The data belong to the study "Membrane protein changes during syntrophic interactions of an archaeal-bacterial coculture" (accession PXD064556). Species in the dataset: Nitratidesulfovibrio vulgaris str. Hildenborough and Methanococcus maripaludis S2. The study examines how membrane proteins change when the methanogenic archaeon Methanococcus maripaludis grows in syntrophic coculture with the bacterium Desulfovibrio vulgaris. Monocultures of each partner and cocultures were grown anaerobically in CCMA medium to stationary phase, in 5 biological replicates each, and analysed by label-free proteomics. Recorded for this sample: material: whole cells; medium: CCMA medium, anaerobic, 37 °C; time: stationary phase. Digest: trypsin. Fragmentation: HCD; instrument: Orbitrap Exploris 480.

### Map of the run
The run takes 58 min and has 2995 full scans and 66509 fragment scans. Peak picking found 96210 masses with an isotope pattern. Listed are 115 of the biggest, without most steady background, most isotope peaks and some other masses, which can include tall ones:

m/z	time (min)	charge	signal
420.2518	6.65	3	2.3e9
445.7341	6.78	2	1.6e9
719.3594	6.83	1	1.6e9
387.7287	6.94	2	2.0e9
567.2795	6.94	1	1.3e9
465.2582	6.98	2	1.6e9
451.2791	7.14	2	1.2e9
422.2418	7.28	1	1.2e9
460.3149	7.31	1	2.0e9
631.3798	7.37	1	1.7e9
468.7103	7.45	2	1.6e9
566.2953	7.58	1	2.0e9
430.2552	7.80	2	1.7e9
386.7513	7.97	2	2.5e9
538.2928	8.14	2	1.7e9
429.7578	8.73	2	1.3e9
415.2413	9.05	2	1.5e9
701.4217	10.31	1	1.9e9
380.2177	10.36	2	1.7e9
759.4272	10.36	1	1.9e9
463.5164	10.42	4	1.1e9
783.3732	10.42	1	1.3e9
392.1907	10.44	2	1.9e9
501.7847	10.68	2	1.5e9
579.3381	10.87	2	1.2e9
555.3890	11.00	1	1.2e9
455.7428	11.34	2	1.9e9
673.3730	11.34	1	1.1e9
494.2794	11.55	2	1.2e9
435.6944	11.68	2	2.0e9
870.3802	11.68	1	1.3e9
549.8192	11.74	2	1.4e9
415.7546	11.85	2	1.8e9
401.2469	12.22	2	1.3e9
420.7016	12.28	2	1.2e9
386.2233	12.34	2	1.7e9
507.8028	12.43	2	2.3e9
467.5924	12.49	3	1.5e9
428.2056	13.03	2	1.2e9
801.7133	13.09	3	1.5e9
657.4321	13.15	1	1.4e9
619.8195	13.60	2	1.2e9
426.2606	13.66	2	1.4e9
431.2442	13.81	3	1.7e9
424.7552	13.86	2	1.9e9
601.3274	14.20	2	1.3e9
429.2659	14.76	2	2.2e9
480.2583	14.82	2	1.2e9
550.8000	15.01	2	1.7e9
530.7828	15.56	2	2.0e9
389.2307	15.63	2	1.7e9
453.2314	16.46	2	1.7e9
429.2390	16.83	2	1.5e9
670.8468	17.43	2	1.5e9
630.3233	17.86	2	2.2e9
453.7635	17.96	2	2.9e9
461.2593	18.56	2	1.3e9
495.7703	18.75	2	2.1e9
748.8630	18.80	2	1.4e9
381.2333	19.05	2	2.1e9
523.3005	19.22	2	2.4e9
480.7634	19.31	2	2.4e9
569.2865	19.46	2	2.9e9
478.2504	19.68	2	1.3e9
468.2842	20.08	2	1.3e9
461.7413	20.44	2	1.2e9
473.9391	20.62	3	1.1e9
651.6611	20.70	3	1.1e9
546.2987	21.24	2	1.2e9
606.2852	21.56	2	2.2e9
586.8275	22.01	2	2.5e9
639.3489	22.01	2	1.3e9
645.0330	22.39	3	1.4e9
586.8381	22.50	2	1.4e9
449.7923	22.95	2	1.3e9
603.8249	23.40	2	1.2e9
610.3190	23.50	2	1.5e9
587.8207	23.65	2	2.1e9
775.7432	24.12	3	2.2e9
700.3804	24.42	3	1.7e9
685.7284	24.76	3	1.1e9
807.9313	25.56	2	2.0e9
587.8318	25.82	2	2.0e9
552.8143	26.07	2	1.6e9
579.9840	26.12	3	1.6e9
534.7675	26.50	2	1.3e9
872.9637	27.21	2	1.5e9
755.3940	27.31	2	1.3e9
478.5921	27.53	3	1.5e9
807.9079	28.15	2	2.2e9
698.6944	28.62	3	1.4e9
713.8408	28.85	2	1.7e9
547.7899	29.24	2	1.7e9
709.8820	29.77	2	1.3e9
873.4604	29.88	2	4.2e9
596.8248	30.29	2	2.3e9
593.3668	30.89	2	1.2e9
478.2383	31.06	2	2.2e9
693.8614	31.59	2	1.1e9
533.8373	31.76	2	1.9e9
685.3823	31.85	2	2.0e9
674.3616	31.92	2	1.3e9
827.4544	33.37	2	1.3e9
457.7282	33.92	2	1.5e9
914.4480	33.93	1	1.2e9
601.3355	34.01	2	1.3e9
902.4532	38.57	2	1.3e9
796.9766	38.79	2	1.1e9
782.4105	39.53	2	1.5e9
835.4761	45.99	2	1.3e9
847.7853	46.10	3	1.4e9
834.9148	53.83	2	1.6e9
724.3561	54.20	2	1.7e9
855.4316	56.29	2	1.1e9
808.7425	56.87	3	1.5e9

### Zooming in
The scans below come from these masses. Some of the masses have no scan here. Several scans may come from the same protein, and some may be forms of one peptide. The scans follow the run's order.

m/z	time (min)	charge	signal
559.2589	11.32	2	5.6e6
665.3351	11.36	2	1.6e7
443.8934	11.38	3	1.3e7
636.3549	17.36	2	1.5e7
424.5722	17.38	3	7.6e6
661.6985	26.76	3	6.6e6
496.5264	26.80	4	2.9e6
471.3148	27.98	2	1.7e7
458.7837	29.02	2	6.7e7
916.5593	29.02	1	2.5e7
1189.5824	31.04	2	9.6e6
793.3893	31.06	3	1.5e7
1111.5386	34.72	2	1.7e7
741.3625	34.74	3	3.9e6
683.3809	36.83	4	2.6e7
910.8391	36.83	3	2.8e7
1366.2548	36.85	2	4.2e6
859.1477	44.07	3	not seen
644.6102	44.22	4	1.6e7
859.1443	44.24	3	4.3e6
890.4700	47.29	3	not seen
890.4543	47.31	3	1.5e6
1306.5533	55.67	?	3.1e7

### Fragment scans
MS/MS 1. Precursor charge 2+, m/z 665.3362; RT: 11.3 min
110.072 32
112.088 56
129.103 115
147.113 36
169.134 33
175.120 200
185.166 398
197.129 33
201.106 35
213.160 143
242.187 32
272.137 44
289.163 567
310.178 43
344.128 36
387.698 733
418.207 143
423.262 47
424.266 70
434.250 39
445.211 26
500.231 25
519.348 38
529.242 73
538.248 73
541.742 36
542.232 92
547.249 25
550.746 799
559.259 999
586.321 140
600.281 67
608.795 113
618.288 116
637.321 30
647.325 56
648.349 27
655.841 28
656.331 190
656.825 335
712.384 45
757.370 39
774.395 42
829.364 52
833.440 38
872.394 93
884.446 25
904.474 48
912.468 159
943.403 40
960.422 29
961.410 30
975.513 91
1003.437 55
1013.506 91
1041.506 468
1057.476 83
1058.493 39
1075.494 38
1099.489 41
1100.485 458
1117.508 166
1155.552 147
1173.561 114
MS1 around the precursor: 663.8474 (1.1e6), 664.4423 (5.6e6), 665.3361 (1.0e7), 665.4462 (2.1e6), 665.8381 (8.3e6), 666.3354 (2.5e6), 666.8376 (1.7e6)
Peaks accounted for: 175.120 [y1] | 289.163 [y2] | 418.207 [y3] | 547.249 [y4] | 618.288 [y5] | 774.395 [y6] | 387.698 [y6++] | 445.211 [y7++] | 1117.508 [y9] | 559.259 [y9++] | 608.795 [y10++] | 213.160 [b2] | 712.384 [b6] | 912.468 [b8] | 1041.506 [b9] | 1155.552 [b10] | 272.137 [y2-NH3] | 529.242 [y4-H2O] | 600.281 [y5-H2O] | 872.394 [y7-NH3] | 1003.437 [y8-NH3] | 1100.485 [y9-NH3] | 550.746 [y9-NH3++] | 185.166 [a2] | 1013.506 [a9] | 656.331 [parent-H2O++] | 656.825 [parent-NH3++] | 169.134 [VP-CO internal] | 197.129 [VP internal] | 344.128 [PMD internal] | 500.231 [PMDR internal] | 112.088 [immonium R-NH3]
Match: IVPMDRAEENR - 99%
From: CBS domain protein/ACT domain protein (DVU_2774, Q727T0, Nitratidesulfovibrio vulgaris)

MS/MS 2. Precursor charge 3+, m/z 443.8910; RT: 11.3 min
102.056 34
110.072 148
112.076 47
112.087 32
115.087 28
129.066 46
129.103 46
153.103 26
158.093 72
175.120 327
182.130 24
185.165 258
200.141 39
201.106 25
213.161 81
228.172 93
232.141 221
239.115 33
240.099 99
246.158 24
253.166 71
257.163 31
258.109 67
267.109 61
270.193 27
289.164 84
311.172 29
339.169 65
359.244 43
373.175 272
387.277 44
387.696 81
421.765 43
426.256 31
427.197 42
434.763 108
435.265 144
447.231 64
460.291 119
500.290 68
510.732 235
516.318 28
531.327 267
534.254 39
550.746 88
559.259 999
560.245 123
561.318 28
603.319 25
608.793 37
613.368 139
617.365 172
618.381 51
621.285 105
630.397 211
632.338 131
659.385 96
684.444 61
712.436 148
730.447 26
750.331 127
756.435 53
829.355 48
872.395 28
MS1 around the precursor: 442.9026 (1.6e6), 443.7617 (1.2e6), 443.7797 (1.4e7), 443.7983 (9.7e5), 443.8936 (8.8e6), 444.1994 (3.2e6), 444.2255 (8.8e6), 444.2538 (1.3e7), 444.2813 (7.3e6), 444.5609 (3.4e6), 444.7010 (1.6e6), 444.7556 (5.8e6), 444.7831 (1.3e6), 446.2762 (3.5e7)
The same neutral mass as scan 1, at another charge and at about the same time. Recurring here: that scan's b2, y1, y2, y6++, y9++ and y10++.
Peaks accounted for: 175.120 [y1] | 289.164 [y2] | 387.696 [y6++] | 510.732 [y8++] | 559.259 [y9++] | 373.175 [y9+++] | 608.793 [y10++] | 213.161 [b2] | 158.093 [y1-NH3] | 872.395 [y7-NH3] | 550.746 [y9-NH3++] | 185.165 [a2] | 102.056 [immonium E] | 112.087 [immonium R-NH3]
Match: IVPMDRAEENR - 90%
From: CBS domain protein/ACT domain protein (DVU_2774, Q727T0, Nitratidesulfovibrio vulgaris)
Further peaks fit a co-eluting peptide: LRTELVR (2+), giving 270.193 [b2] | 516.318 [y4] | 613.368 [b5] | 617.365 [y5] | 712.436 [b6]

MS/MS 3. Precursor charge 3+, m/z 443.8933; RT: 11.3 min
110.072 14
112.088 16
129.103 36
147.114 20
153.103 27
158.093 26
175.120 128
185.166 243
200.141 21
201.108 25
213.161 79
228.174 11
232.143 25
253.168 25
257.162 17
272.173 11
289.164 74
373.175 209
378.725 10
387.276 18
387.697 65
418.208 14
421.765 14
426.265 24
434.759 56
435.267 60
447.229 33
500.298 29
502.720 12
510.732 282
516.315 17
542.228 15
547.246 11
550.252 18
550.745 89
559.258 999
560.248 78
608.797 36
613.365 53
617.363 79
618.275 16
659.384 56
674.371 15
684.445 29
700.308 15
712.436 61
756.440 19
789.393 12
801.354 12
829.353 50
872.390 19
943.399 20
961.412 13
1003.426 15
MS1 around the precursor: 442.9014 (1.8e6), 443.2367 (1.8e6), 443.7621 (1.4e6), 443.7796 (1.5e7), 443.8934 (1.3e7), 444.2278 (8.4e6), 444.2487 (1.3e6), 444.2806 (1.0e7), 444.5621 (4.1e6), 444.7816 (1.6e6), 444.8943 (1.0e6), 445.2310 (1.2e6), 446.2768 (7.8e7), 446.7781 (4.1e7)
The same neutral mass as scan 1, in a different charge state and at about the same time. The peaks in common include scan 1's b2, y1, y2, y3, y4, y6++, y9++ and y10++.
Peaks accounted for: 175.120 [y1] | 289.164 [y2] | 418.208 [y3] | 547.246 [y4] | 387.697 [y6++] | 510.732 [y8++] | 559.258 [y9++] | 373.175 [y9+++] | 608.797 [y10++] | 213.161 [b2] | 158.093 [y1-NH3] | 872.390 [y7-NH3] | 1003.426 [y8-NH3] | 550.252 [y9-H2O++] | 550.745 [y9-NH3++] | 185.166 [a2] | 700.308 [PMDRAE internal] | 112.088 [immonium R-NH3]
Match: IVPMDRAEENR - 99%
From: CBS domain protein/ACT domain protein (DVU_2774, Q727T0, Nitratidesulfovibrio vulgaris)
Further peaks fit a co-eluting peptide: LRTELVR (2+), giving 387.276 [y3] | 516.315 [y4] | 613.365 [b5] | 617.363 [y5] | 712.436 [b6]

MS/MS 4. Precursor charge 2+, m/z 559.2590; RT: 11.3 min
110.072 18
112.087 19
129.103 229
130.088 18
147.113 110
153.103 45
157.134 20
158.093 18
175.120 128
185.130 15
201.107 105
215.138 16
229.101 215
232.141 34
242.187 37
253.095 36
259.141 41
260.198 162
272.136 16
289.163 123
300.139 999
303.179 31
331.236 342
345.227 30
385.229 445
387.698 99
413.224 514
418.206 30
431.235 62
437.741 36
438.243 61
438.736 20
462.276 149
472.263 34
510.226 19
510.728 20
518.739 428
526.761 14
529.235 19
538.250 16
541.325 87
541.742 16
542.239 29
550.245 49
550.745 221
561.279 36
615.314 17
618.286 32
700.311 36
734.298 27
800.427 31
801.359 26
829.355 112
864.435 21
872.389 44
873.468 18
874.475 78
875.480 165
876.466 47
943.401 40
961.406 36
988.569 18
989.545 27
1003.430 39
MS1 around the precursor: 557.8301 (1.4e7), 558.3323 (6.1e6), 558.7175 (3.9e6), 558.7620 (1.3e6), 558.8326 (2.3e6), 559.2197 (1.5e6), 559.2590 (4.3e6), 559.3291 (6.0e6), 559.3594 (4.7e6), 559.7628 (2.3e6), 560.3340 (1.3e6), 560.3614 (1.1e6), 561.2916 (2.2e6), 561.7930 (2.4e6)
Relative to scan 2, this peptide measures about 212.15 Da lighter. Recurring here: scan 2's y1, y2, y6++ and y8++.
Peaks accounted for: 175.120 [y1] | 289.163 [y2] | 418.206 [y3] | 618.286 [y5] | 387.698 [y6++] | 510.728 [y8++] | 229.101 [b2] | 700.311 [b6] | 829.355 [b7] | 943.401 [b8] | 158.093 [y1-NH3] | 272.136 [y2-NH3] | 529.235 [y4-H2O] | 872.389 [y7-NH3] | 1003.430 [y8-NH3] | 201.107 [a2] | 801.359 [a7] | 550.745 [parent-NH3++] | 112.087 [immonium R-NH3]
Match: PMDRAEENR - 99%
From: CBS domain protein/ACT domain protein (DVU_2774, Q727T0, Nitratidesulfovibrio vulgaris)

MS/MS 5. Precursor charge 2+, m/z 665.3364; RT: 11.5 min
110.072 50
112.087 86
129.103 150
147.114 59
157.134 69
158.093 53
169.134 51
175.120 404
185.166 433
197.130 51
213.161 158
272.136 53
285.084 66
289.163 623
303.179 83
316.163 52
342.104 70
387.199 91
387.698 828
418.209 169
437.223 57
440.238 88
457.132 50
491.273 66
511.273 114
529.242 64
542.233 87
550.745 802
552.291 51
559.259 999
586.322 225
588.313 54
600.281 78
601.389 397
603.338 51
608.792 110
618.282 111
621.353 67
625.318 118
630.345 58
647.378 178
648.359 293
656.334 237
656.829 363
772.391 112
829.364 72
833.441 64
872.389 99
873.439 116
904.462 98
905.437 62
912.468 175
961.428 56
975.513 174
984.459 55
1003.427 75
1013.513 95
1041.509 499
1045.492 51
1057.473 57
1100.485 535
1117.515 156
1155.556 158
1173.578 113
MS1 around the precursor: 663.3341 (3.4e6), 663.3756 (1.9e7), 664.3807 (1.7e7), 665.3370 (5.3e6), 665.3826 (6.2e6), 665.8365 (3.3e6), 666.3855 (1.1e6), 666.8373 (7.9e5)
The same neutral mass as scan 3, at another charge and at about the same time. Recurring here: that scan's b2, y1, y2, y3, y6++, y9++ and y10++.
Peaks accounted for: 175.120 [y1] | 289.163 [y2] | 418.209 [y3] | 618.282 [y5] | 387.698 [y6++] | 1117.515 [y9] | 559.259 [y9++] | 608.792 [y10++] | 213.161 [b2] | 912.468 [b8] | 1041.509 [b9] | 1155.556 [b10] | 158.093 [y1-NH3] | 272.136 [y2-NH3] | 529.242 [y4-H2O] | 600.281 [y5-H2O] | 872.389 [y7-NH3] | 1003.427 [y8-NH3] | 1100.485 [y9-NH3] | 550.745 [y9-NH3++] | 185.166 [a2] | 1013.513 [a9] | 656.334 [parent-H2O++] | 656.829 [parent-NH3++] | 169.134 [VP-CO internal] | 197.130 [VP internal] | 112.087 [immonium R-NH3]
Match: IVPMDRAEENR - 99%
From: CBS domain protein/ACT domain protein (DVU_2774, Q727T0, Nitratidesulfovibrio vulgaris)

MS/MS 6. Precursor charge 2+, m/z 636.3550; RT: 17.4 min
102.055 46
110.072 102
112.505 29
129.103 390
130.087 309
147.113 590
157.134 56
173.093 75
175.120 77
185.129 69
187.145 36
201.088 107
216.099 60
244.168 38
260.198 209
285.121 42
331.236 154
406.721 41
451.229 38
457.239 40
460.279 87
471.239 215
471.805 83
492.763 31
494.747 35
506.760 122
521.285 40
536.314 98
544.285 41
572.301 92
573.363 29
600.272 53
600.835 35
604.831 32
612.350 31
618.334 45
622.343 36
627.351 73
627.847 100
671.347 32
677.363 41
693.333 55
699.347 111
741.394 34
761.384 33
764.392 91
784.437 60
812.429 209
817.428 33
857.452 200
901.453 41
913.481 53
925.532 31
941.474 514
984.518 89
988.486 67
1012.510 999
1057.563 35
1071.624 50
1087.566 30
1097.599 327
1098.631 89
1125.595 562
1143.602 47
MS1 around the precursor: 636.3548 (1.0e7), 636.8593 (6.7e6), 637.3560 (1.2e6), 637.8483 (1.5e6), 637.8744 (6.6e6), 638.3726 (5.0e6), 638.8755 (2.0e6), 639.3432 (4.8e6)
Peaks accounted for: 147.113 [y1] | 260.198 [y2] | 331.236 [y3] | 460.279 [y4] | 573.363 [y5] | 1071.624 [y9] | 536.314 [y9++] | 600.835 [y10++] | 201.088 [b2] | 600.272 [b5] | 699.347 [b6] | 812.429 [b7] | 406.721 [b7++] | 941.474 [b8] | 471.239 [b8++] | 1012.510 [b9] | 506.760 [b9++] | 1125.595 [b10] | 129.103 [y1-H2O] | 130.087 [y1-NH3] | 173.093 [a2] | 671.347 [a6] | 784.437 [a7] | 913.481 [a8] | 984.518 [a9] | 1097.599 [a10] | 627.351 [parent-H2O++] | 627.847 [parent-NH3++] | 157.134 [AI-CO internal] | 185.129 [AI internal] | 102.055 [immonium E]
Match: AEENRVIEAIK - 99%
From: CBS domain protein/ACT domain protein (DVU_2774, Q727T0, Nitratidesulfovibrio vulgaris)

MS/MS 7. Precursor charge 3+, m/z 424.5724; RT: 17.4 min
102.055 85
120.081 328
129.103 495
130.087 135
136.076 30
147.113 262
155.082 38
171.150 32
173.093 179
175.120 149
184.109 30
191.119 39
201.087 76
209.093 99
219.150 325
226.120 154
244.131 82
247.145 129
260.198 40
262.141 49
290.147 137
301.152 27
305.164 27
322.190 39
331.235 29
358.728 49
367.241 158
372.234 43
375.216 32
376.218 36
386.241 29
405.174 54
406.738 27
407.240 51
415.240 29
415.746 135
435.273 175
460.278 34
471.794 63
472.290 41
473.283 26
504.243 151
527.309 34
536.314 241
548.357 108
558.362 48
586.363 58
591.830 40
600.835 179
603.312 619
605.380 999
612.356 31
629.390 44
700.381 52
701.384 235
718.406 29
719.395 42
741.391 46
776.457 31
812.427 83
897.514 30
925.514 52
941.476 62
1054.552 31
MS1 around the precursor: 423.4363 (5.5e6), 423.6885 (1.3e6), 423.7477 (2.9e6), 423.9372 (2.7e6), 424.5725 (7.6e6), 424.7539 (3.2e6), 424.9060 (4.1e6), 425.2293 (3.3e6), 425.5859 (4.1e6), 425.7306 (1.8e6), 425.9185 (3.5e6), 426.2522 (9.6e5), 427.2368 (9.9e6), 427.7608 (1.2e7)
Same neutral mass as scan 6, in a different charge state and at about the same time. The peaks in common include scan 6's b7, b8, y1, y2, y3, y4, y9++ and y10++.
Peaks accounted for: 147.113 [y1] | 260.198 [y2] | 331.235 [y3] | 460.278 [y4] | 471.794 [y8++] | 536.314 [y9++] | 600.835 [y10++] | 201.087 [b2] | 812.427 [b7] | 941.476 [b8] | 129.103 [y1-H2O] | 130.087 [y1-NH3] | 527.309 [y9-H2O++] | 591.830 [y10-H2O++] | 173.093 [a2] | 102.055 [immonium E]
Match: AEENRVIEAIK - 99%
From: CBS domain protein/ACT domain protein (DVU_2774, Q727T0, Nitratidesulfovibrio vulgaris)
Further peaks fit a co-eluting peptide: DKGIIFR (2+), giving 175.120 [y1] | 244.131 [b2] | 301.152 [b3] | 322.190 [y2] | 435.273 [y3] | 548.357 [y4] | 605.380 [y5]

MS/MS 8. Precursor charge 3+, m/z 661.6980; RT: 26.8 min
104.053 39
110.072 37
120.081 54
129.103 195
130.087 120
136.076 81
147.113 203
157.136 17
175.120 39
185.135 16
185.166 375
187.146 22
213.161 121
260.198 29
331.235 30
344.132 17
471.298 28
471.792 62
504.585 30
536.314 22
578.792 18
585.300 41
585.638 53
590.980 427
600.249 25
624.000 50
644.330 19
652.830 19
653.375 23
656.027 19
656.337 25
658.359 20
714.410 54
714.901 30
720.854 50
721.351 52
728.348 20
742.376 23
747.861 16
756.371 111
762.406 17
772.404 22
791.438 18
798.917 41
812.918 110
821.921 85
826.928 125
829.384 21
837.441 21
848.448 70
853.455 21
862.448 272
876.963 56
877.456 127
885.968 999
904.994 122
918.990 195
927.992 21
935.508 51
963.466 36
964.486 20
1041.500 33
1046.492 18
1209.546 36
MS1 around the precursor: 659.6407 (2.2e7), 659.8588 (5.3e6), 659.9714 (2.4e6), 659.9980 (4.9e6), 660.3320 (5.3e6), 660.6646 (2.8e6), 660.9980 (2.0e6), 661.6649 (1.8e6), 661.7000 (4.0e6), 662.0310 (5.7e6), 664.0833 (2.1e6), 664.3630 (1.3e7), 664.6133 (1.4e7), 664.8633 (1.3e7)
Relative to scan 5, this peptide measures about 653.41 Da heavier. The peaks in common include that scan's b2 and b9. Moved by the same mass, divided by the ion's charge: that scan's y6++ to 714.410 (y12++ here), y9++ to 885.968 (y15++ here), y10++ to 935.508 (y16++ here).
Peaks accounted for: 147.113 [y1] | 260.198 [y2] | 331.235 [y3] | 471.792 [y8++] | 536.314 [y9++] | 714.410 [y12++] | 837.441 [y14++] | 885.968 [y15++] | 590.980 [y15+++] | 935.508 [y16++] | 624.000 [y16+++] | 213.161 [b2] | 1041.500 [b9] | 656.337 [b11++] | 762.406 [b13++] | 826.928 [b14++] | 862.448 [b15++] | 918.990 [b16++] | 129.103 [y1-H2O] | 130.087 [y1-NH3] | 876.963 [y15-H2O++] | 877.456 [y15-NH3++] | 185.166 [a2] | 656.027 [parent-NH3+++] | 344.132 [PMD internal] | 104.053 [immonium M]
Match: IVPMDRAEENRVIEAIK - 99%
From: CBS domain protein/ACT domain protein (DVU_2774, Q727T0, Nitratidesulfovibrio vulgaris)

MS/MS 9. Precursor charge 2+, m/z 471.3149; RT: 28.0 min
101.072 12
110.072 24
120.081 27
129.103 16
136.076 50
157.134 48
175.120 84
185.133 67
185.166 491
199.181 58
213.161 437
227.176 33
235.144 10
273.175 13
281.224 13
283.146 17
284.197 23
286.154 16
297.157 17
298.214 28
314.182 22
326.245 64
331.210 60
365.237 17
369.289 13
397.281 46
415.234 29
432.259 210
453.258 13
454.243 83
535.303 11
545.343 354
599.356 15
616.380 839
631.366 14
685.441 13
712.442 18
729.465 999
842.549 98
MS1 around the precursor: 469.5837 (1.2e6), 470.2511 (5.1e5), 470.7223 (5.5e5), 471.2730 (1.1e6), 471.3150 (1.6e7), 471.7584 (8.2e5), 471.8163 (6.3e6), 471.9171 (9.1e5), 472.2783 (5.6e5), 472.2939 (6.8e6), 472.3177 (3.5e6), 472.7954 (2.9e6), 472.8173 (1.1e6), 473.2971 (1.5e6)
Peaks accounted for: 175.120 [y1] | 331.210 [y3] | 432.259 [y4] | 545.343 [y5] | 273.175 [y5++] | 616.380 [y6] | 729.465 [y7] | 365.237 [y7++] | 842.549 [y8] | 213.161 [b2] | 326.245 [b3] | 397.281 [b4] | 314.182 [y3-NH3] | 415.234 [y4-NH3] | 599.356 [y6-NH3] | 712.442 [y7-NH3] | 185.166 [a2] | 369.289 [a4] | 199.181 [LI-CO internal] | 227.176 [LI internal] | 298.214 [LIA internal]
Match: VLIAITGVR - 99%
From: CBS domain protein/ACT domain protein (DVU_2774, Q727T0, Nitratidesulfovibrio vulgaris)

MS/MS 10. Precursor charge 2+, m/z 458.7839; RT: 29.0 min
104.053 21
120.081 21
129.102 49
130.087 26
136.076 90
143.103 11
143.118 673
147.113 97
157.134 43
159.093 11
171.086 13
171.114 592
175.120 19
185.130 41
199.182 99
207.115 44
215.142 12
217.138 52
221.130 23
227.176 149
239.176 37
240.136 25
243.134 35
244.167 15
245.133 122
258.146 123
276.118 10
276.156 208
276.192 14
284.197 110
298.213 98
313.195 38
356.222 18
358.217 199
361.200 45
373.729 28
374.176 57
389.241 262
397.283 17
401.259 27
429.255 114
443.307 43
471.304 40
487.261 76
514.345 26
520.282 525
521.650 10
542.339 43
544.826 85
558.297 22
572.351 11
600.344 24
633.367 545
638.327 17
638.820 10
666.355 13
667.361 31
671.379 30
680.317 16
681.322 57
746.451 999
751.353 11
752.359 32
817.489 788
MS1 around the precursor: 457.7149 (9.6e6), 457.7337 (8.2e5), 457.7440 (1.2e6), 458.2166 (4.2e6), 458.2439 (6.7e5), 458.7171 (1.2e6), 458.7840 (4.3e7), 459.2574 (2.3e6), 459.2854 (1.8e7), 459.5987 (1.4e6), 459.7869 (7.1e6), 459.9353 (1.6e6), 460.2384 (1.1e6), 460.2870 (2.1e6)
Peaks accounted for: 147.113 [y1] | 276.156 [y2] | 389.241 [y3] | 520.282 [y4] | 633.367 [y5] | 746.451 [y6] | 373.729 [y6++] | 817.489 [y7] | 171.114 [b2] | 284.197 [b3] | 397.283 [b4] | 129.102 [y1-H2O] | 130.087 [y1-NH3] | 258.146 [y2-H2O] | 143.118 [a2] | 157.134 [AL-CO internal] | 185.130 [AL internal] | 199.182 [LL-CO internal] | 215.142 [IE-CO internal] | 217.138 [LM-CO internal] | 227.176 [LL internal] | 243.134 [IE internal] | 245.133 [LM internal] | 298.213 [ALL internal] | 358.217 [LLM internal] | 374.176 [MIE internal] | 429.255 [ALLM internal] | 471.304 [LLMI internal] | 487.261 [LMIE internal] | 104.053 [immonium M]
Match: VALLMIEK - 99%
From: CBS domain protein/ACT domain protein (DVU_2774, Q727T0, Nitratidesulfovibrio vulgaris)

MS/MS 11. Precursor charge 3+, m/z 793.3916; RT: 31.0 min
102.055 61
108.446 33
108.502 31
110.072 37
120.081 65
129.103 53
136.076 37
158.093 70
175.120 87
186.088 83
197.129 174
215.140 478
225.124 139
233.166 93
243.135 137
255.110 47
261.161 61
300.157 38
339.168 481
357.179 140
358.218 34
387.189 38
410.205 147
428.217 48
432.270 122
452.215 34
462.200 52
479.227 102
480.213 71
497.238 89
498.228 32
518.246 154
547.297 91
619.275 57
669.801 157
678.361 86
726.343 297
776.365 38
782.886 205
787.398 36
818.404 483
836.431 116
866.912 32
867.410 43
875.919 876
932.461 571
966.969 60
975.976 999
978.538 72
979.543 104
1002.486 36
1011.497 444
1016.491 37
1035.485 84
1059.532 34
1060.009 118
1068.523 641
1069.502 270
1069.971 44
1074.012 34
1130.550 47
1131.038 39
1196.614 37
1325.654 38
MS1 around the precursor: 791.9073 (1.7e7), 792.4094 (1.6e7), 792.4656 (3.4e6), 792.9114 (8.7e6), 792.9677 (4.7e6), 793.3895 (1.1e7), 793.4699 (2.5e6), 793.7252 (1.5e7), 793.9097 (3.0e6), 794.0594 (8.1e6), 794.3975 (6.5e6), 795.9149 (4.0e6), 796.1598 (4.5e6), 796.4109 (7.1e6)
Peaks accounted for: 175.120 [y1] | 432.270 [y3] | 547.297 [y4] | 1035.485 [y9] | 518.246 [y9++] | 619.275 [y11++] | 669.801 [y12++] | 726.343 [y13++] | 782.886 [y14++] | 818.404 [y15++] | 875.919 [y16++] | 932.461 [y17++] | 975.976 [y18++] | 1011.497 [y19++] | 1068.523 [y20++] | 243.135 [b2] | 357.179 [b3] | 428.217 [b4] | 158.093 [y1-NH3] | 866.912 [y16-H2O++] | 867.410 [y16-NH3++] | 966.969 [y18-H2O++] | 1002.486 [y19-H2O++] | 1060.009 [y20-NH3++] | 225.124 [b2-H2O] | 339.168 [b3-H2O] | 410.205 [b4-H2O] | 497.238 [b5-H2O] | 1325.654 [b13-H2O] | 102.055 [a1] | 215.140 [a2] | 186.088 [NA internal] | 300.157 [IDA internal] | 387.189 [ASID internal]
Match: ELNASIDAILTSDQTGSDDTRR - 99%
From: CBS domain protein/ACT domain protein (DVU_2774, Q727T0, Nitratidesulfovibrio vulgaris)

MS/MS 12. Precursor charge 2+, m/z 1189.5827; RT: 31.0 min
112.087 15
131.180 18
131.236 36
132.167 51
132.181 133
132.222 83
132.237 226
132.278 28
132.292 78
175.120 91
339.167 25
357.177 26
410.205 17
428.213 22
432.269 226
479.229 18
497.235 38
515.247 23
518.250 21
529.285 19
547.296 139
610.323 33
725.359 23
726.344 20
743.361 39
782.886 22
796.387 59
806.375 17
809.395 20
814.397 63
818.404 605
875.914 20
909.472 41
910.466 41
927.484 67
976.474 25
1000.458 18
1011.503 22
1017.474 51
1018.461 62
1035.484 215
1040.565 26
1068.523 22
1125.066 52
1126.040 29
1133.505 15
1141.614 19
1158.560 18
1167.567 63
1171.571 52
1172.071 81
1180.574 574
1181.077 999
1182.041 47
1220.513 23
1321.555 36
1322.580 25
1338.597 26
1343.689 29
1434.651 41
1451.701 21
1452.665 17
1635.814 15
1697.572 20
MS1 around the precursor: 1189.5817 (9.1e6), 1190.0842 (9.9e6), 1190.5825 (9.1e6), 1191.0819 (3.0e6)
The same neutral mass as scan 11, at another charge and at about the same time. Recurring here: that scan's y4, y9, y13++, y14++, y15++, y16++, y19++ and y20++.
Peaks accounted for: 175.120 [y1] | 432.269 [y3] | 547.296 [y4] | 806.375 [y7] | 1035.484 [y9] | 1338.597 [y12] | 726.344 [y13++] | 782.886 [y14++] | 1635.814 [y15] | 818.404 [y15++] | 875.914 [y16++] | 1011.503 [y19++] | 1068.523 [y20++] | 1125.066 [y21++] | 357.177 [b3] | 428.213 [b4] | 515.247 [b5] | 743.361 [b7] | 814.397 [b8] | 927.484 [b9] | 1040.565 [b10] | 1141.614 [b11] | 1343.689 [b13] | 529.285 [y4-H2O] | 1017.474 [y9-H2O] | 1018.461 [y9-NH3] | 1220.513 [y11-NH3] | 1321.555 [y12-NH3] | 1434.651 [y13-NH3] | 809.395 [y15-H2O++] | 339.167 [b3-H2O] | 410.205 [b4-H2O] | 497.235 [b5-H2O] | 610.323 [b6-H2O] | 725.359 [b7-H2O] | 796.387 [b8-H2O] | 909.472 [b9-H2O] | 910.466 [b9-NH3] | 1180.574 [parent-H2O++] | 1181.077 [parent-NH3++] | 112.087 [immonium R-NH3]
Match: ELNASIDAILTSDQTGSDDTRR - 99%
From: CBS domain protein/ACT domain protein (DVU_2774, Q727T0, Nitratidesulfovibrio vulgaris)

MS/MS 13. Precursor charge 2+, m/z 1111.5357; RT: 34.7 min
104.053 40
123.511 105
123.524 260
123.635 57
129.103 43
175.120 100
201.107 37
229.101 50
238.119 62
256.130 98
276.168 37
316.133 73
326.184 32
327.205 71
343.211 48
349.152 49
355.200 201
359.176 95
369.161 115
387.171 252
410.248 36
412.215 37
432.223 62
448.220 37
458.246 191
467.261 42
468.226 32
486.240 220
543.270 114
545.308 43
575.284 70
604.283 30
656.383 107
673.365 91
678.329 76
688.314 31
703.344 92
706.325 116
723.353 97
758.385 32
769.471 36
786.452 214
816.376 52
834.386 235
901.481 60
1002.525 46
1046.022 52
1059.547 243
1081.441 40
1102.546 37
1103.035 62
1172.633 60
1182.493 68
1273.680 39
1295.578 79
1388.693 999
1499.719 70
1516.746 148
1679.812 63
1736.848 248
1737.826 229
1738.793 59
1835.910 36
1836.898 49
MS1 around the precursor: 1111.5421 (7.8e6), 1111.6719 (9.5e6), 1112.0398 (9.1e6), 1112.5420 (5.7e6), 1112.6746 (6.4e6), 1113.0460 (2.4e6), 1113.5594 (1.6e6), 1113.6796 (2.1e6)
Relative to scan 12, the neutral mass is about 156.09 Da lighter. The peaks in common include scan 12's y1. Moved by the same mass: that scan's y3 to 276.168 (y2 here), y12 to 1182.493 (y11 here).
Peaks accounted for: 175.120 [y1] | 276.168 [y2] | 1081.441 [y10] | 1182.493 [y11] | 1295.578 [y12]
Match: ELNASIDAILTSDQTGSDDTR - 90%
From: CBS domain protein/ACT domain protein (DVU_2774, Q727T0, Nitratidesulfovibrio vulgaris)

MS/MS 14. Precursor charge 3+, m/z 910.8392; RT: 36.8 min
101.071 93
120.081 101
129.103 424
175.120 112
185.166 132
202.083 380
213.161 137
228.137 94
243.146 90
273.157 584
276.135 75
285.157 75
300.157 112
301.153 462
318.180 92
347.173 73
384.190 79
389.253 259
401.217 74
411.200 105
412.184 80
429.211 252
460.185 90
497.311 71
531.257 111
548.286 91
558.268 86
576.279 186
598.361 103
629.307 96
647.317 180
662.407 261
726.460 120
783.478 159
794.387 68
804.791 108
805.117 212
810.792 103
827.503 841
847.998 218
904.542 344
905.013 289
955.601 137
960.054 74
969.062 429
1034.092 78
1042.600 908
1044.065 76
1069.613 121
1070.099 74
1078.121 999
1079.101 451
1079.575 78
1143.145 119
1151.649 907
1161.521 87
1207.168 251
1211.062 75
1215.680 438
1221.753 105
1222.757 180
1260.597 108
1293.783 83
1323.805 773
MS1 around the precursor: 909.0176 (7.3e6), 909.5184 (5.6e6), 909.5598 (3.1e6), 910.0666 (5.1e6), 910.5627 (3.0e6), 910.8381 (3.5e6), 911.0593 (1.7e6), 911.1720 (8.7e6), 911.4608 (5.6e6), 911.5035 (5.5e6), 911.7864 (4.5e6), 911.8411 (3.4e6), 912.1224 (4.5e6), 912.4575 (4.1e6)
Peaks accounted for: 175.120 [y1] | 389.253 [y3] | 827.503 [y7] | 955.601 [y8] | 1323.805 [y12] | 662.407 [y12++] | 726.460 [y13++] | 783.478 [y14++] | 847.998 [y15++] | 904.542 [y16++] | 969.062 [y17++] | 1042.600 [y18++] | 1078.121 [y19++] | 1151.649 [y20++] | 1215.680 [y21++] | 202.083 [b3] | 301.153 [b4] | 429.211 [b5] | 576.279 [b6] | 647.317 [b7] | 794.387 [b8] | 960.054 [y17-H2O++] | 1034.092 [y18-NH3++] | 1143.145 [y20-NH3++] | 1207.168 [y21-NH3++] | 411.200 [b5-H2O] | 412.184 [b5-NH3] | 558.268 [b6-H2O] | 629.307 [b7-H2O] | 273.157 [a4] | 401.217 [a5] | 548.286 [a6] | 228.137 [VQ internal] | 243.146 [NK internal] | 276.135 [QF internal] | 285.157 [GVQ internal] | 347.173 [QFA internal] | 497.311 [PGTLK internal] | 101.071 [immonium Q] | 120.081 [immonium F]
Match: SGGVQFAFELENKPGTLKPIIDTLR - 99%
From: CBS domain protein/ACT domain protein (DVU_2774, Q727T0, Nitratidesulfovibrio vulgaris)

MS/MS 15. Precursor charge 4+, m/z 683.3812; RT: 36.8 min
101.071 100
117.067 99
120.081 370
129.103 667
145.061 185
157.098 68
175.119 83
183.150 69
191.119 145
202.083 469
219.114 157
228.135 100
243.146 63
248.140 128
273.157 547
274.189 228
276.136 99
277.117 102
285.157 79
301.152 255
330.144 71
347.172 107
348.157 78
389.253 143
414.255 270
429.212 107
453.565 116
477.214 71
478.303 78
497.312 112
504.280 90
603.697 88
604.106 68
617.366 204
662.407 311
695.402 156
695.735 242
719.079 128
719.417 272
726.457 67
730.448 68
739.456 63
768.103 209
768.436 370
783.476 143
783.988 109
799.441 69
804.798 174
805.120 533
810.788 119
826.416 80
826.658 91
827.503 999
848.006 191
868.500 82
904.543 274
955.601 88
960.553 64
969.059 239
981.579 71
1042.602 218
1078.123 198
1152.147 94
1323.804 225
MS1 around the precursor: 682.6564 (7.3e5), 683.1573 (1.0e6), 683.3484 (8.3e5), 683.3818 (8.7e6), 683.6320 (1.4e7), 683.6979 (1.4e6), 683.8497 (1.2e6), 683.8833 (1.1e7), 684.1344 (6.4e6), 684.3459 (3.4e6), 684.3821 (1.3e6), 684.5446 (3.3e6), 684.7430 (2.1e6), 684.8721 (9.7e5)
Same neutral mass as scan 14, at another charge and at about the same time. The peaks in common include scan 14's y12++, y13++, y14++, y15++, y16++, y17++, y18++ and y19++.
Peaks accounted for: 175.119 [y1] | 389.253 [y3] | 504.280 [y4] | 617.366 [y5] | 730.448 [y6] | 827.503 [y7] | 414.255 [y7++] | 955.601 [y8] | 478.303 [y8++] | 1323.804 [y12] | 662.407 [y12++] | 726.457 [y13++] | 783.476 [y14++] | 848.006 [y15++] | 904.543 [y16++] | 969.059 [y17++] | 1042.602 [y18++] | 695.402 [y18+++] | 1078.123 [y19++] | 719.079 [y19+++] | 768.103 [y20+++] | 810.788 [y21+++] | 145.061 [b2] | 202.083 [b3] | 301.152 [b4] | 429.212 [b5] | 960.553 [y17-NH3++] | 117.067 [a2] | 273.157 [a4] | 129.103 [GV-CO internal] | 157.098 [GV internal] | 191.119 [FA-CO internal] | 219.114 [FA internal] | 228.135 [VQ internal] | 243.146 [NK internal] | 248.140 [QF-CO internal] | 276.136 [QF internal] | 277.117 [FE internal] | 285.157 [GVQ internal] | 330.144 [AFE-H2O internal] | 347.172 [QFA internal] | 348.157 [AFE internal] | 497.312 [PGTLK internal] | 101.071 [immonium Q] | 120.081 [immonium F] | 695.735 [y18+++ 13C] | 719.417 [y19+++ 13C] | 768.436 [y20+++ 13C]
Match: SGGVQFAFELENKPGTLKPIIDTLR - 99%
From: CBS domain protein/ACT domain protein (DVU_2774, Q727T0, Nitratidesulfovibrio vulgaris)

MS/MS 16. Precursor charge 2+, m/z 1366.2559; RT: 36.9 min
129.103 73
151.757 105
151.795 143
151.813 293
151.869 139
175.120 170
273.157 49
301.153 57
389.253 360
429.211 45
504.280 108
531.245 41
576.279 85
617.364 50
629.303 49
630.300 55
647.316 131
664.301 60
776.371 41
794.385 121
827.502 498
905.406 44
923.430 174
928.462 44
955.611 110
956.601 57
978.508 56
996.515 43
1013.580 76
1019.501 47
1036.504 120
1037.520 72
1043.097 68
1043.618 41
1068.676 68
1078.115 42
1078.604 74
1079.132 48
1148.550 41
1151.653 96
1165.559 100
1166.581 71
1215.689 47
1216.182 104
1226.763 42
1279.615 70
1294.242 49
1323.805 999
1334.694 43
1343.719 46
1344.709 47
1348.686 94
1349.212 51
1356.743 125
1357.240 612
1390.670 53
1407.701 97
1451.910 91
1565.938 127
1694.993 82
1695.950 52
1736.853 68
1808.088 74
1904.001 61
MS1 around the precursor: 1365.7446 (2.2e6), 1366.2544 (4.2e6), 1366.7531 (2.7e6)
Peaks accounted for: 175.120 [y1] | 389.253 [y3] | 504.280 [y4] | 617.364 [y5] | 827.502 [y7] | 955.611 [y8] | 1068.676 [y9] | 1226.763 [y11] | 1323.805 [y12] | 1451.910 [y13] | 1565.938 [y14] | 1694.993 [y15] | 1808.088 [y16] | 1078.115 [y19++] | 1151.653 [y20++] | 1215.689 [y21++] | 301.153 [b4] | 429.211 [b5] | 576.279 [b6] | 647.316 [b7] | 794.385 [b8] | 923.430 [b9] | 1036.504 [b10] | 1165.559 [b11] | 1279.615 [b12] | 1407.701 [b13] | 1904.001 [b18] | 629.303 [b7-H2O] | 630.300 [b7-NH3] | 776.371 [b8-H2O] | 905.406 [b9-H2O] | 1019.501 [b10-NH3] | 1390.670 [b13-NH3] | 273.157 [a4] | 1356.743 [parent-H2O++] | 1357.240 [parent-NH3++] | 1216.182 [y21++ 13C]
Match: SGGVQFAFELENKPGTLKPIIDTLR via the M+1 peak - 99%
From: CBS domain protein/ACT domain protein (DVU_2774, Q727T0, Nitratidesulfovibrio vulgaris)

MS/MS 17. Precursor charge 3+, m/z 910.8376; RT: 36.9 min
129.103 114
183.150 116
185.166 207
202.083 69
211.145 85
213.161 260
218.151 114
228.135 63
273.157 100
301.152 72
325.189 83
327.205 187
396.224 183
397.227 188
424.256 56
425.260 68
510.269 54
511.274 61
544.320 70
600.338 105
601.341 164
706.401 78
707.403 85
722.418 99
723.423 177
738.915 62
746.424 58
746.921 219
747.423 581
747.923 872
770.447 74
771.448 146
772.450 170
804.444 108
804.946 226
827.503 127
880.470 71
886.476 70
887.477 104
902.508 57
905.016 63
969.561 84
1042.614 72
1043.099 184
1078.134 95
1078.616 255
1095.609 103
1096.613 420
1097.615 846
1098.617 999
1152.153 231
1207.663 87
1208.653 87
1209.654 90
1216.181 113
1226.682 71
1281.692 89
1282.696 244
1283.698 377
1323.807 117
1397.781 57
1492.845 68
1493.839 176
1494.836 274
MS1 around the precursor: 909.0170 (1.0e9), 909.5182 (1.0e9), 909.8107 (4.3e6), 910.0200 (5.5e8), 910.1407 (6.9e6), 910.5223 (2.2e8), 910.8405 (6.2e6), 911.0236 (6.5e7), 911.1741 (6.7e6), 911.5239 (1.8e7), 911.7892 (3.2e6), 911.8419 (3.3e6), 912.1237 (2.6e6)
Same neutral mass as scan 15, in a different charge state and at about the same time. Shared peaks include that scan's b3, b4, y7 and y12.
Peaks accounted for: 827.503 [y7] | 1323.807 [y12] | 202.083 [b3] | 301.152 [b4] | 600.338 [y5-NH3] | 273.157 [a4]
Match: SGGVQFAFELENKPGTLKPIIDTLR - 60%
From: CBS domain protein/ACT domain protein (DVU_2774, Q727T0, Nitratidesulfovibrio vulgaris), if the peptide is right

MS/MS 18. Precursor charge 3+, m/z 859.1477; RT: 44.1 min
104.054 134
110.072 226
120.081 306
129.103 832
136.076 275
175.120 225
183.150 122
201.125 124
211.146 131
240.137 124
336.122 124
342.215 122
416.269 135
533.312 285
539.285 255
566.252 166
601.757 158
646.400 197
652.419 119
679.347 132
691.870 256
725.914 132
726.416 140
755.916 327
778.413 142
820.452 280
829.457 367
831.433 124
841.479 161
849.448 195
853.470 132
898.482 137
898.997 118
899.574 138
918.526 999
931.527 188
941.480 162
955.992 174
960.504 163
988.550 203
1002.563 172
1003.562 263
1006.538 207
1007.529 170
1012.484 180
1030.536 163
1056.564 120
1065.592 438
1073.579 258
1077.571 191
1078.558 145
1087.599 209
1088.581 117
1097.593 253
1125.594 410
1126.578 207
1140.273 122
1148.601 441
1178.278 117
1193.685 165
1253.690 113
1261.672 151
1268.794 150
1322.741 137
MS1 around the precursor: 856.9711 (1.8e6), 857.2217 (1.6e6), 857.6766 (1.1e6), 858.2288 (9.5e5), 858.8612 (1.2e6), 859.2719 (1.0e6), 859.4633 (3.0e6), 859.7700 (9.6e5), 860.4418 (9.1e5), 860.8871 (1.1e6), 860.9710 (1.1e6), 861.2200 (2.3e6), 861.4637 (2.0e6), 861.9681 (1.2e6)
Peaks accounted for: 175.120 [y1] | 918.526 [y7] | 1065.592 [y8] | 1193.685 [y9] | 1322.741 [y10] | 725.914 [y11++] | 941.480 [b8] | 1125.594 [b10] | 1253.690 [b11] | 691.870 [b12++] | 755.916 [b13++] | 829.457 [b14++] | 820.452 [b14-H2O++] | 1097.593 [a10] | 853.470 [parent-NH3+++] | 533.312 [KEKF internal] | 120.081 [immonium F] | 136.076 [immonium Y] | 726.416 [y11++ 13C]
Match: AEENRVIEAIKEKFPLLYWAR - 90%
From: CBS domain protein/ACT domain protein (DVU_2774, Q727T0, Nitratidesulfovibrio vulgaris)

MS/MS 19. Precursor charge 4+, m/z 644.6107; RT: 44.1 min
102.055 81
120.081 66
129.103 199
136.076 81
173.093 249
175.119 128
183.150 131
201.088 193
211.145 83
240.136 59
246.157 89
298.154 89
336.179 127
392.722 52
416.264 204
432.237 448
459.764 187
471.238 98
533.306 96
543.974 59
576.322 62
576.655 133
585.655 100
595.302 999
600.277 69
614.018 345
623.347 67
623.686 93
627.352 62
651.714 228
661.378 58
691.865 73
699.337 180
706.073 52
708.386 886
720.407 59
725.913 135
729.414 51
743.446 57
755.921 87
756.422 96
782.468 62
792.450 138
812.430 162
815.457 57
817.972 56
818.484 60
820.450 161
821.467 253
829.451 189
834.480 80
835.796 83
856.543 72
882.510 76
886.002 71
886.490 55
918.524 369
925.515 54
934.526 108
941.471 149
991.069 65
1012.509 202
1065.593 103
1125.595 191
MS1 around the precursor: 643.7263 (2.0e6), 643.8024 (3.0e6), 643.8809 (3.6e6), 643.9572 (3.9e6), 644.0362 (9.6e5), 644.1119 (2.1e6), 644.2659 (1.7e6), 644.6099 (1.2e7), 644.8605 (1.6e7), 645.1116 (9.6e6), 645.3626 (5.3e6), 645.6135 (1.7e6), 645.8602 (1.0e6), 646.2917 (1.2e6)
The same neutral mass as scan 18, at another charge and at about the same time. Shared peaks include scan 18's b10, b12++, b13++, b14++, y1, y7, y8 and y11++.
Peaks accounted for: 175.119 [y1] | 246.157 [y2] | 432.237 [y3] | 595.302 [y4] | 298.154 [y4++] | 708.386 [y5] | 821.467 [y6] | 918.524 [y7] | 459.764 [y7++] | 1065.593 [y8] | 533.306 [y8++] | 725.913 [y11++] | 782.468 [y12++] | 817.972 [y13++] | 882.510 [y14++] | 792.450 [y19+++] | 201.088 [b2] | 600.277 [b5] | 699.337 [b6] | 812.430 [b7] | 941.471 [b8] | 471.238 [b8++] | 1012.509 [b9] | 1125.595 [b10] | 627.352 [b11++] | 691.865 [b12++] | 755.921 [b13++] | 829.451 [b14++] | 585.655 [b15+++] | 934.526 [b16++] | 623.347 [b16+++] | 991.069 [b17++] | 820.450 [b14-H2O++] | 925.515 [b16-H2O++] | 173.093 [a2] | 183.150 [PL-CO internal] | 211.145 [PL internal] | 576.322 [LLYW internal] | 102.055 [immonium E] | 120.081 [immonium F] | 136.076 [immonium Y] | 623.686 [b16+++ 13C] | 756.422 [b13++ 13C]
Match: AEENRVIEAIKEKFPLLYWAR - 99%
From: CBS domain protein/ACT domain protein (DVU_2774, Q727T0, Nitratidesulfovibrio vulgaris)

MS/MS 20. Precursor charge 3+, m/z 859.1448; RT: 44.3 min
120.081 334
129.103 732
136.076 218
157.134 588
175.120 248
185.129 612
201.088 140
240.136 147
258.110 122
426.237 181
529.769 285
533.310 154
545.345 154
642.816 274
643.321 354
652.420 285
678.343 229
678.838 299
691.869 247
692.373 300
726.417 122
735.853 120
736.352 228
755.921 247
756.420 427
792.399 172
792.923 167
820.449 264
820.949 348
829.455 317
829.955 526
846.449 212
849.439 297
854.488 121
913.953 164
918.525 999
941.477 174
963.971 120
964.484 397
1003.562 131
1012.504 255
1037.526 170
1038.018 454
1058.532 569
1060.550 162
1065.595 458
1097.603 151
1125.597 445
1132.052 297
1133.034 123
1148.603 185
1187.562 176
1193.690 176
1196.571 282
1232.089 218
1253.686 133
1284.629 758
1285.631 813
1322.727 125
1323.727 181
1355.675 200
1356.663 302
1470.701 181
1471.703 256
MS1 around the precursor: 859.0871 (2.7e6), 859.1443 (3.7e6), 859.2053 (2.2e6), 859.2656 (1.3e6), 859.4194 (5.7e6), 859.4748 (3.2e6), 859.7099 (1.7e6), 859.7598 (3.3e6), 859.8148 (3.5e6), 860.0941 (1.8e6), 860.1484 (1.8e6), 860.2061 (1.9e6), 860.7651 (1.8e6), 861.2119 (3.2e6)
The same neutral mass as scan 19, at another charge and at about the same time. Shared peaks include scan 19's b9, b10, b12++, b13++, b14++, y1, y7 and y8.
Peaks accounted for: 175.120 [y1] | 918.525 [y7] | 1065.595 [y8] | 1193.690 [y9] | 1322.727 [y10] | 201.088 [b2] | 941.477 [b8] | 1012.504 [b9] | 1125.597 [b10] | 1253.686 [b11] | 691.869 [b12++] | 755.921 [b13++] | 829.455 [b14++] | 820.449 [b14-H2O++] | 820.949 [b14-NH3++] | 1097.603 [a10] | 533.310 [KEKF internal] | 120.081 [immonium F] | 136.076 [immonium Y] | 692.373 [b12++ 13C] | 756.420 [b13++ 13C] | 829.955 [b14++ 13C] | 1323.727 [y10 13C]
Match: AEENRVIEAIKEKFPLLYWAR - 90%
From: CBS domain protein/ACT domain protein (DVU_2774, Q727T0, Nitratidesulfovibrio vulgaris)
Further peaks fit a co-eluting peptide: LAEGMFTELLDAPEPDWDKIER (3+), giving 185.129 [b2] | 545.345 [y4] | 846.449 [y6] | 1058.532 [y8] | 1284.629 [y10] | 1355.675 [y11] | 1470.701 [y12]

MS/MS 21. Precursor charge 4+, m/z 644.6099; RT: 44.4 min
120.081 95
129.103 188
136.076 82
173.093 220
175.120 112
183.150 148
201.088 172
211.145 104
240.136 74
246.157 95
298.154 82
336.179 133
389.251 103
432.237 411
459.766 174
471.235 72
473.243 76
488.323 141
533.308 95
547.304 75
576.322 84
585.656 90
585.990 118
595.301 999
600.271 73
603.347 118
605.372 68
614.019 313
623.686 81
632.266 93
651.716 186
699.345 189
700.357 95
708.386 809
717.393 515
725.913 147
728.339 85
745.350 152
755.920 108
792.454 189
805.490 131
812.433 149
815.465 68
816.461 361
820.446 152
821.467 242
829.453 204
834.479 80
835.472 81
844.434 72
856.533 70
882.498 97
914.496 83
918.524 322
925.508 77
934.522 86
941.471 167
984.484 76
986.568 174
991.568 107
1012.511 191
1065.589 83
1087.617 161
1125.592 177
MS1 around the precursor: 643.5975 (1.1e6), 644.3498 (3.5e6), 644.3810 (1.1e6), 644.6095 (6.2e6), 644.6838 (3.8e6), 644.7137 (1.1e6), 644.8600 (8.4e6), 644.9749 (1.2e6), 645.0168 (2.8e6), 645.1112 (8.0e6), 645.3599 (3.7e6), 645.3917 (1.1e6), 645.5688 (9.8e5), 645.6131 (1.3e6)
The same neutral mass as scan 20, at another charge and at about the same time. Shared peaks include that scan's b8, b9, b10, b13++, b14++, y1, y7 and y8.
Peaks accounted for: 175.120 [y1] | 246.157 [y2] | 432.237 [y3] | 595.301 [y4] | 298.154 [y4++] | 708.386 [y5] | 821.467 [y6] | 918.524 [y7] | 459.766 [y7++] | 1065.589 [y8] | 725.913 [y11++] | 882.498 [y14++] | 792.454 [y19+++] | 835.472 [y20+++] | 201.088 [b2] | 600.271 [b5] | 699.345 [b6] | 812.433 [b7] | 941.471 [b8] | 471.235 [b8++] | 1012.511 [b9] | 1125.592 [b10] | 755.920 [b13++] | 829.453 [b14++] | 585.656 [b15+++] | 934.522 [b16++] | 820.446 [b14-H2O++] | 925.508 [b16-H2O++] | 173.093 [a2] | 183.150 [PL-CO internal] | 211.145 [PL internal] | 533.308 [KEKF internal] | 576.322 [LLYW internal] | 120.081 [immonium F] | 136.076 [immonium Y] | 585.990 [b15+++ 13C]
Match: AEENRVIEAIKEKFPLLYWAR - 99%
From: CBS domain protein/ACT domain protein (DVU_2774, Q727T0, Nitratidesulfovibrio vulgaris)
Further peaks fit a co-eluting peptide: TGNPDFIVTGIVNDVTLR (3+), giving 389.251 [y3] | 488.323 [y4] | 603.347 [y5] | 632.266 [b6] | 717.393 [y6] | 745.350 [b7] | 816.461 [y7] | 986.568 [y9] | 1087.617 [y10]

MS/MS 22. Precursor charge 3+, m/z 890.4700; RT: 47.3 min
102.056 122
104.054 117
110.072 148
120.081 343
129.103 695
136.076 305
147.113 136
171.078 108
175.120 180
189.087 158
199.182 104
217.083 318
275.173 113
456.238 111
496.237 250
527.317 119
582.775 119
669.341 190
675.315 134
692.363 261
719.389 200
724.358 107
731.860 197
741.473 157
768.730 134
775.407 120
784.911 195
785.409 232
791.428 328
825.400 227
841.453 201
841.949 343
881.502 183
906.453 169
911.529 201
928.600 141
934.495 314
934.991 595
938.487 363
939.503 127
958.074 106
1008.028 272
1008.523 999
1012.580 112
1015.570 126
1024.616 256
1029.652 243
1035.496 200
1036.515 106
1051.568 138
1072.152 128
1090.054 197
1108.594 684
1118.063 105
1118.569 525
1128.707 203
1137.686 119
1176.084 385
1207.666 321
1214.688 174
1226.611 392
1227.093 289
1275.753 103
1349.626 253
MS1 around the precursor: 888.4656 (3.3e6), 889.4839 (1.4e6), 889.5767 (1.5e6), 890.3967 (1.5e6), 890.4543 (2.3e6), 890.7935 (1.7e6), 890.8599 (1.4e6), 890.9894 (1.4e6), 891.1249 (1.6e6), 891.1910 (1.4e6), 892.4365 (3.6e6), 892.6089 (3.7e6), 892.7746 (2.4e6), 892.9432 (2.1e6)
Peaks accounted for: 147.113 [y1] | 724.358 [y6] | 825.400 [y7] | 938.487 [y8] | 1051.568 [y9] | 1108.594 [y10] | 1207.666 [y11] | 496.237 [b5] | 692.363 [b7] | 791.428 [b8] | 906.453 [b9] | 1035.496 [b10] | 582.775 [b11++] | 1349.626 [b13] | 675.315 [b13++] | 731.860 [b14++] | 129.103 [y1-H2O] | 102.056 [immonium E] | 104.054 [immonium M] | 110.072 [immonium H] | 120.081 [immonium F]
Match: HIGGMPVVDEEGQLVGIITDSDIFK - 90%
From: CBS domain protein/ACT domain protein (DVU_2774, Q727T0, Nitratidesulfovibrio vulgaris)

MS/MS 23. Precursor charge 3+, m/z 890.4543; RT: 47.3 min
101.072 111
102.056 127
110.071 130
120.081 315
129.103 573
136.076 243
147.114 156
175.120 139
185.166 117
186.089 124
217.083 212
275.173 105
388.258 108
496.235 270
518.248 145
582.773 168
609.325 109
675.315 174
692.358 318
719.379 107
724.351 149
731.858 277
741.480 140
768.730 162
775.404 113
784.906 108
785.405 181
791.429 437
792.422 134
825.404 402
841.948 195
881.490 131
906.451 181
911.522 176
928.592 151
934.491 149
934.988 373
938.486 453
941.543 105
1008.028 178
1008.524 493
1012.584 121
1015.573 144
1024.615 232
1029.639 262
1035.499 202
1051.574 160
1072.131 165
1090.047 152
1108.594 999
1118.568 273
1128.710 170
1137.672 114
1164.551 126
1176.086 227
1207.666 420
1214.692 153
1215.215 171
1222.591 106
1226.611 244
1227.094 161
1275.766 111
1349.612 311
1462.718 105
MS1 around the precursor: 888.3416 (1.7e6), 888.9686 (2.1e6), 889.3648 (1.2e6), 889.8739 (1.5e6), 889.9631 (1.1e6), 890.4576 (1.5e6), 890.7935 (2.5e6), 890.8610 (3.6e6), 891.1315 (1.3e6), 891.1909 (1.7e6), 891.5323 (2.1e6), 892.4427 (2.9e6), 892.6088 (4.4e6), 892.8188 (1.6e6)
Same precursor as scan 22 and at about the same time. Shared peaks include that scan's b14++, y1, y6, y7, y8, y9, y10 and y11.
Peaks accounted for: 147.114 [y1] | 609.325 [y5] | 724.351 [y6] | 825.404 [y7] | 938.486 [y8] | 1051.574 [y9] | 1108.594 [y10] | 1207.666 [y11] | 496.235 [b5] | 692.358 [b7] | 791.429 [b8] | 906.451 [b9] | 1035.499 [b10] | 518.248 [b10++] | 1164.551 [b11] | 582.773 [b11++] | 1349.612 [b13] | 675.315 [b13++] | 1462.718 [b14] | 731.858 [b14++] | 129.103 [y1-H2O] | 186.089 [GQ internal] | 217.083 [TD internal] | 101.072 [immonium Q] | 102.056 [immonium E] | 110.071 [immonium H] | 120.081 [immonium F]
Match: HIGGMPVVDEEGQLVGIITDSDIFK - 90%
From: CBS domain protein/ACT domain protein (DVU_2774, Q727T0, Nitratidesulfovibrio vulgaris)

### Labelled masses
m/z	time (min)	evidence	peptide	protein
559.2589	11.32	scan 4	PMDRAEENR	CBS domain protein/ACT domain protein (Q727T0)
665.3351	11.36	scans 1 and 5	IVPMDRAEENR	CBS domain protein/ACT domain protein (Q727T0)
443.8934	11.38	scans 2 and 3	IVPMDRAEENR	CBS domain protein/ACT domain protein (Q727T0)
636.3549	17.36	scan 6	AEENRVIEAIK	CBS domain protein/ACT domain protein (Q727T0)
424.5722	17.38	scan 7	AEENRVIEAIK	CBS domain protein/ACT domain protein (Q727T0)
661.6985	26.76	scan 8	IVPMDRAEENRVIEAIK	CBS domain protein/ACT domain protein (Q727T0)
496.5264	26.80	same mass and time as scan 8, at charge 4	IVPMDRAEENRVIEAIK	CBS domain protein/ACT domain protein (Q727T0)
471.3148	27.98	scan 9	VLIAITGVR	CBS domain protein/ACT domain protein (Q727T0)
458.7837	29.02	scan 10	VALLMIEK	CBS domain protein/ACT domain protein (Q727T0)
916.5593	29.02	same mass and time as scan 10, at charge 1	VALLMIEK	CBS domain protein/ACT domain protein (Q727T0)
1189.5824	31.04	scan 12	ELNASIDAILTSDQTGSDDTRR	CBS domain protein/ACT domain protein (Q727T0)
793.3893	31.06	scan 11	ELNASIDAILTSDQTGSDDTRR	CBS domain protein/ACT domain protein (Q727T0)
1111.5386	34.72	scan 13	ELNASIDAILTSDQTGSDDTR	CBS domain protein/ACT domain protein (Q727T0)
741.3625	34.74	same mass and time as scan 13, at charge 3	ELNASIDAILTSDQTGSDDTR	CBS domain protein/ACT domain protein (Q727T0)
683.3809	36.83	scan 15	SGGVQFAFELENKPGTLKPIIDTLR	CBS domain protein/ACT domain protein (Q727T0)
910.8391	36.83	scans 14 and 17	SGGVQFAFELENKPGTLKPIIDTLR	CBS domain protein/ACT domain protein (Q727T0)
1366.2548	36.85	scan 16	SGGVQFAFELENKPGTLKPIIDTLR via the M+1 peak	CBS domain protein/ACT domain protein (Q727T0)
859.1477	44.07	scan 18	AEENRVIEAIKEKFPLLYWAR	CBS domain protein/ACT domain protein (Q727T0)
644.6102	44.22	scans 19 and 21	AEENRVIEAIKEKFPLLYWAR	CBS domain protein/ACT domain protein (Q727T0)
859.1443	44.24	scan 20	AEENRVIEAIKEKFPLLYWAR	CBS domain protein/ACT domain protein (Q727T0)
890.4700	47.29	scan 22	HIGGMPVVDEEGQLVGIITDSDIFK	CBS domain protein/ACT domain protein (Q727T0)
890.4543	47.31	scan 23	HIGGMPVVDEEGQLVGIITDSDIFK	CBS domain protein/ACT domain protein (Q727T0)
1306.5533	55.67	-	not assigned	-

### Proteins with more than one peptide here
- Scans 1, 2, 3, 4, 5, 6, 7, 8, 9, 10, 11, 12, 13, 14, 15, 16, 18, 19, 20, 21, 22 and 23: 11 peptides of CBS domain protein/ACT domain protein (DVU_2774, Q727T0, Nitratidesulfovibrio vulgaris). These scans cover residues 98-186 and 191-217 of its 227 residues. Scan 17 may belong here too.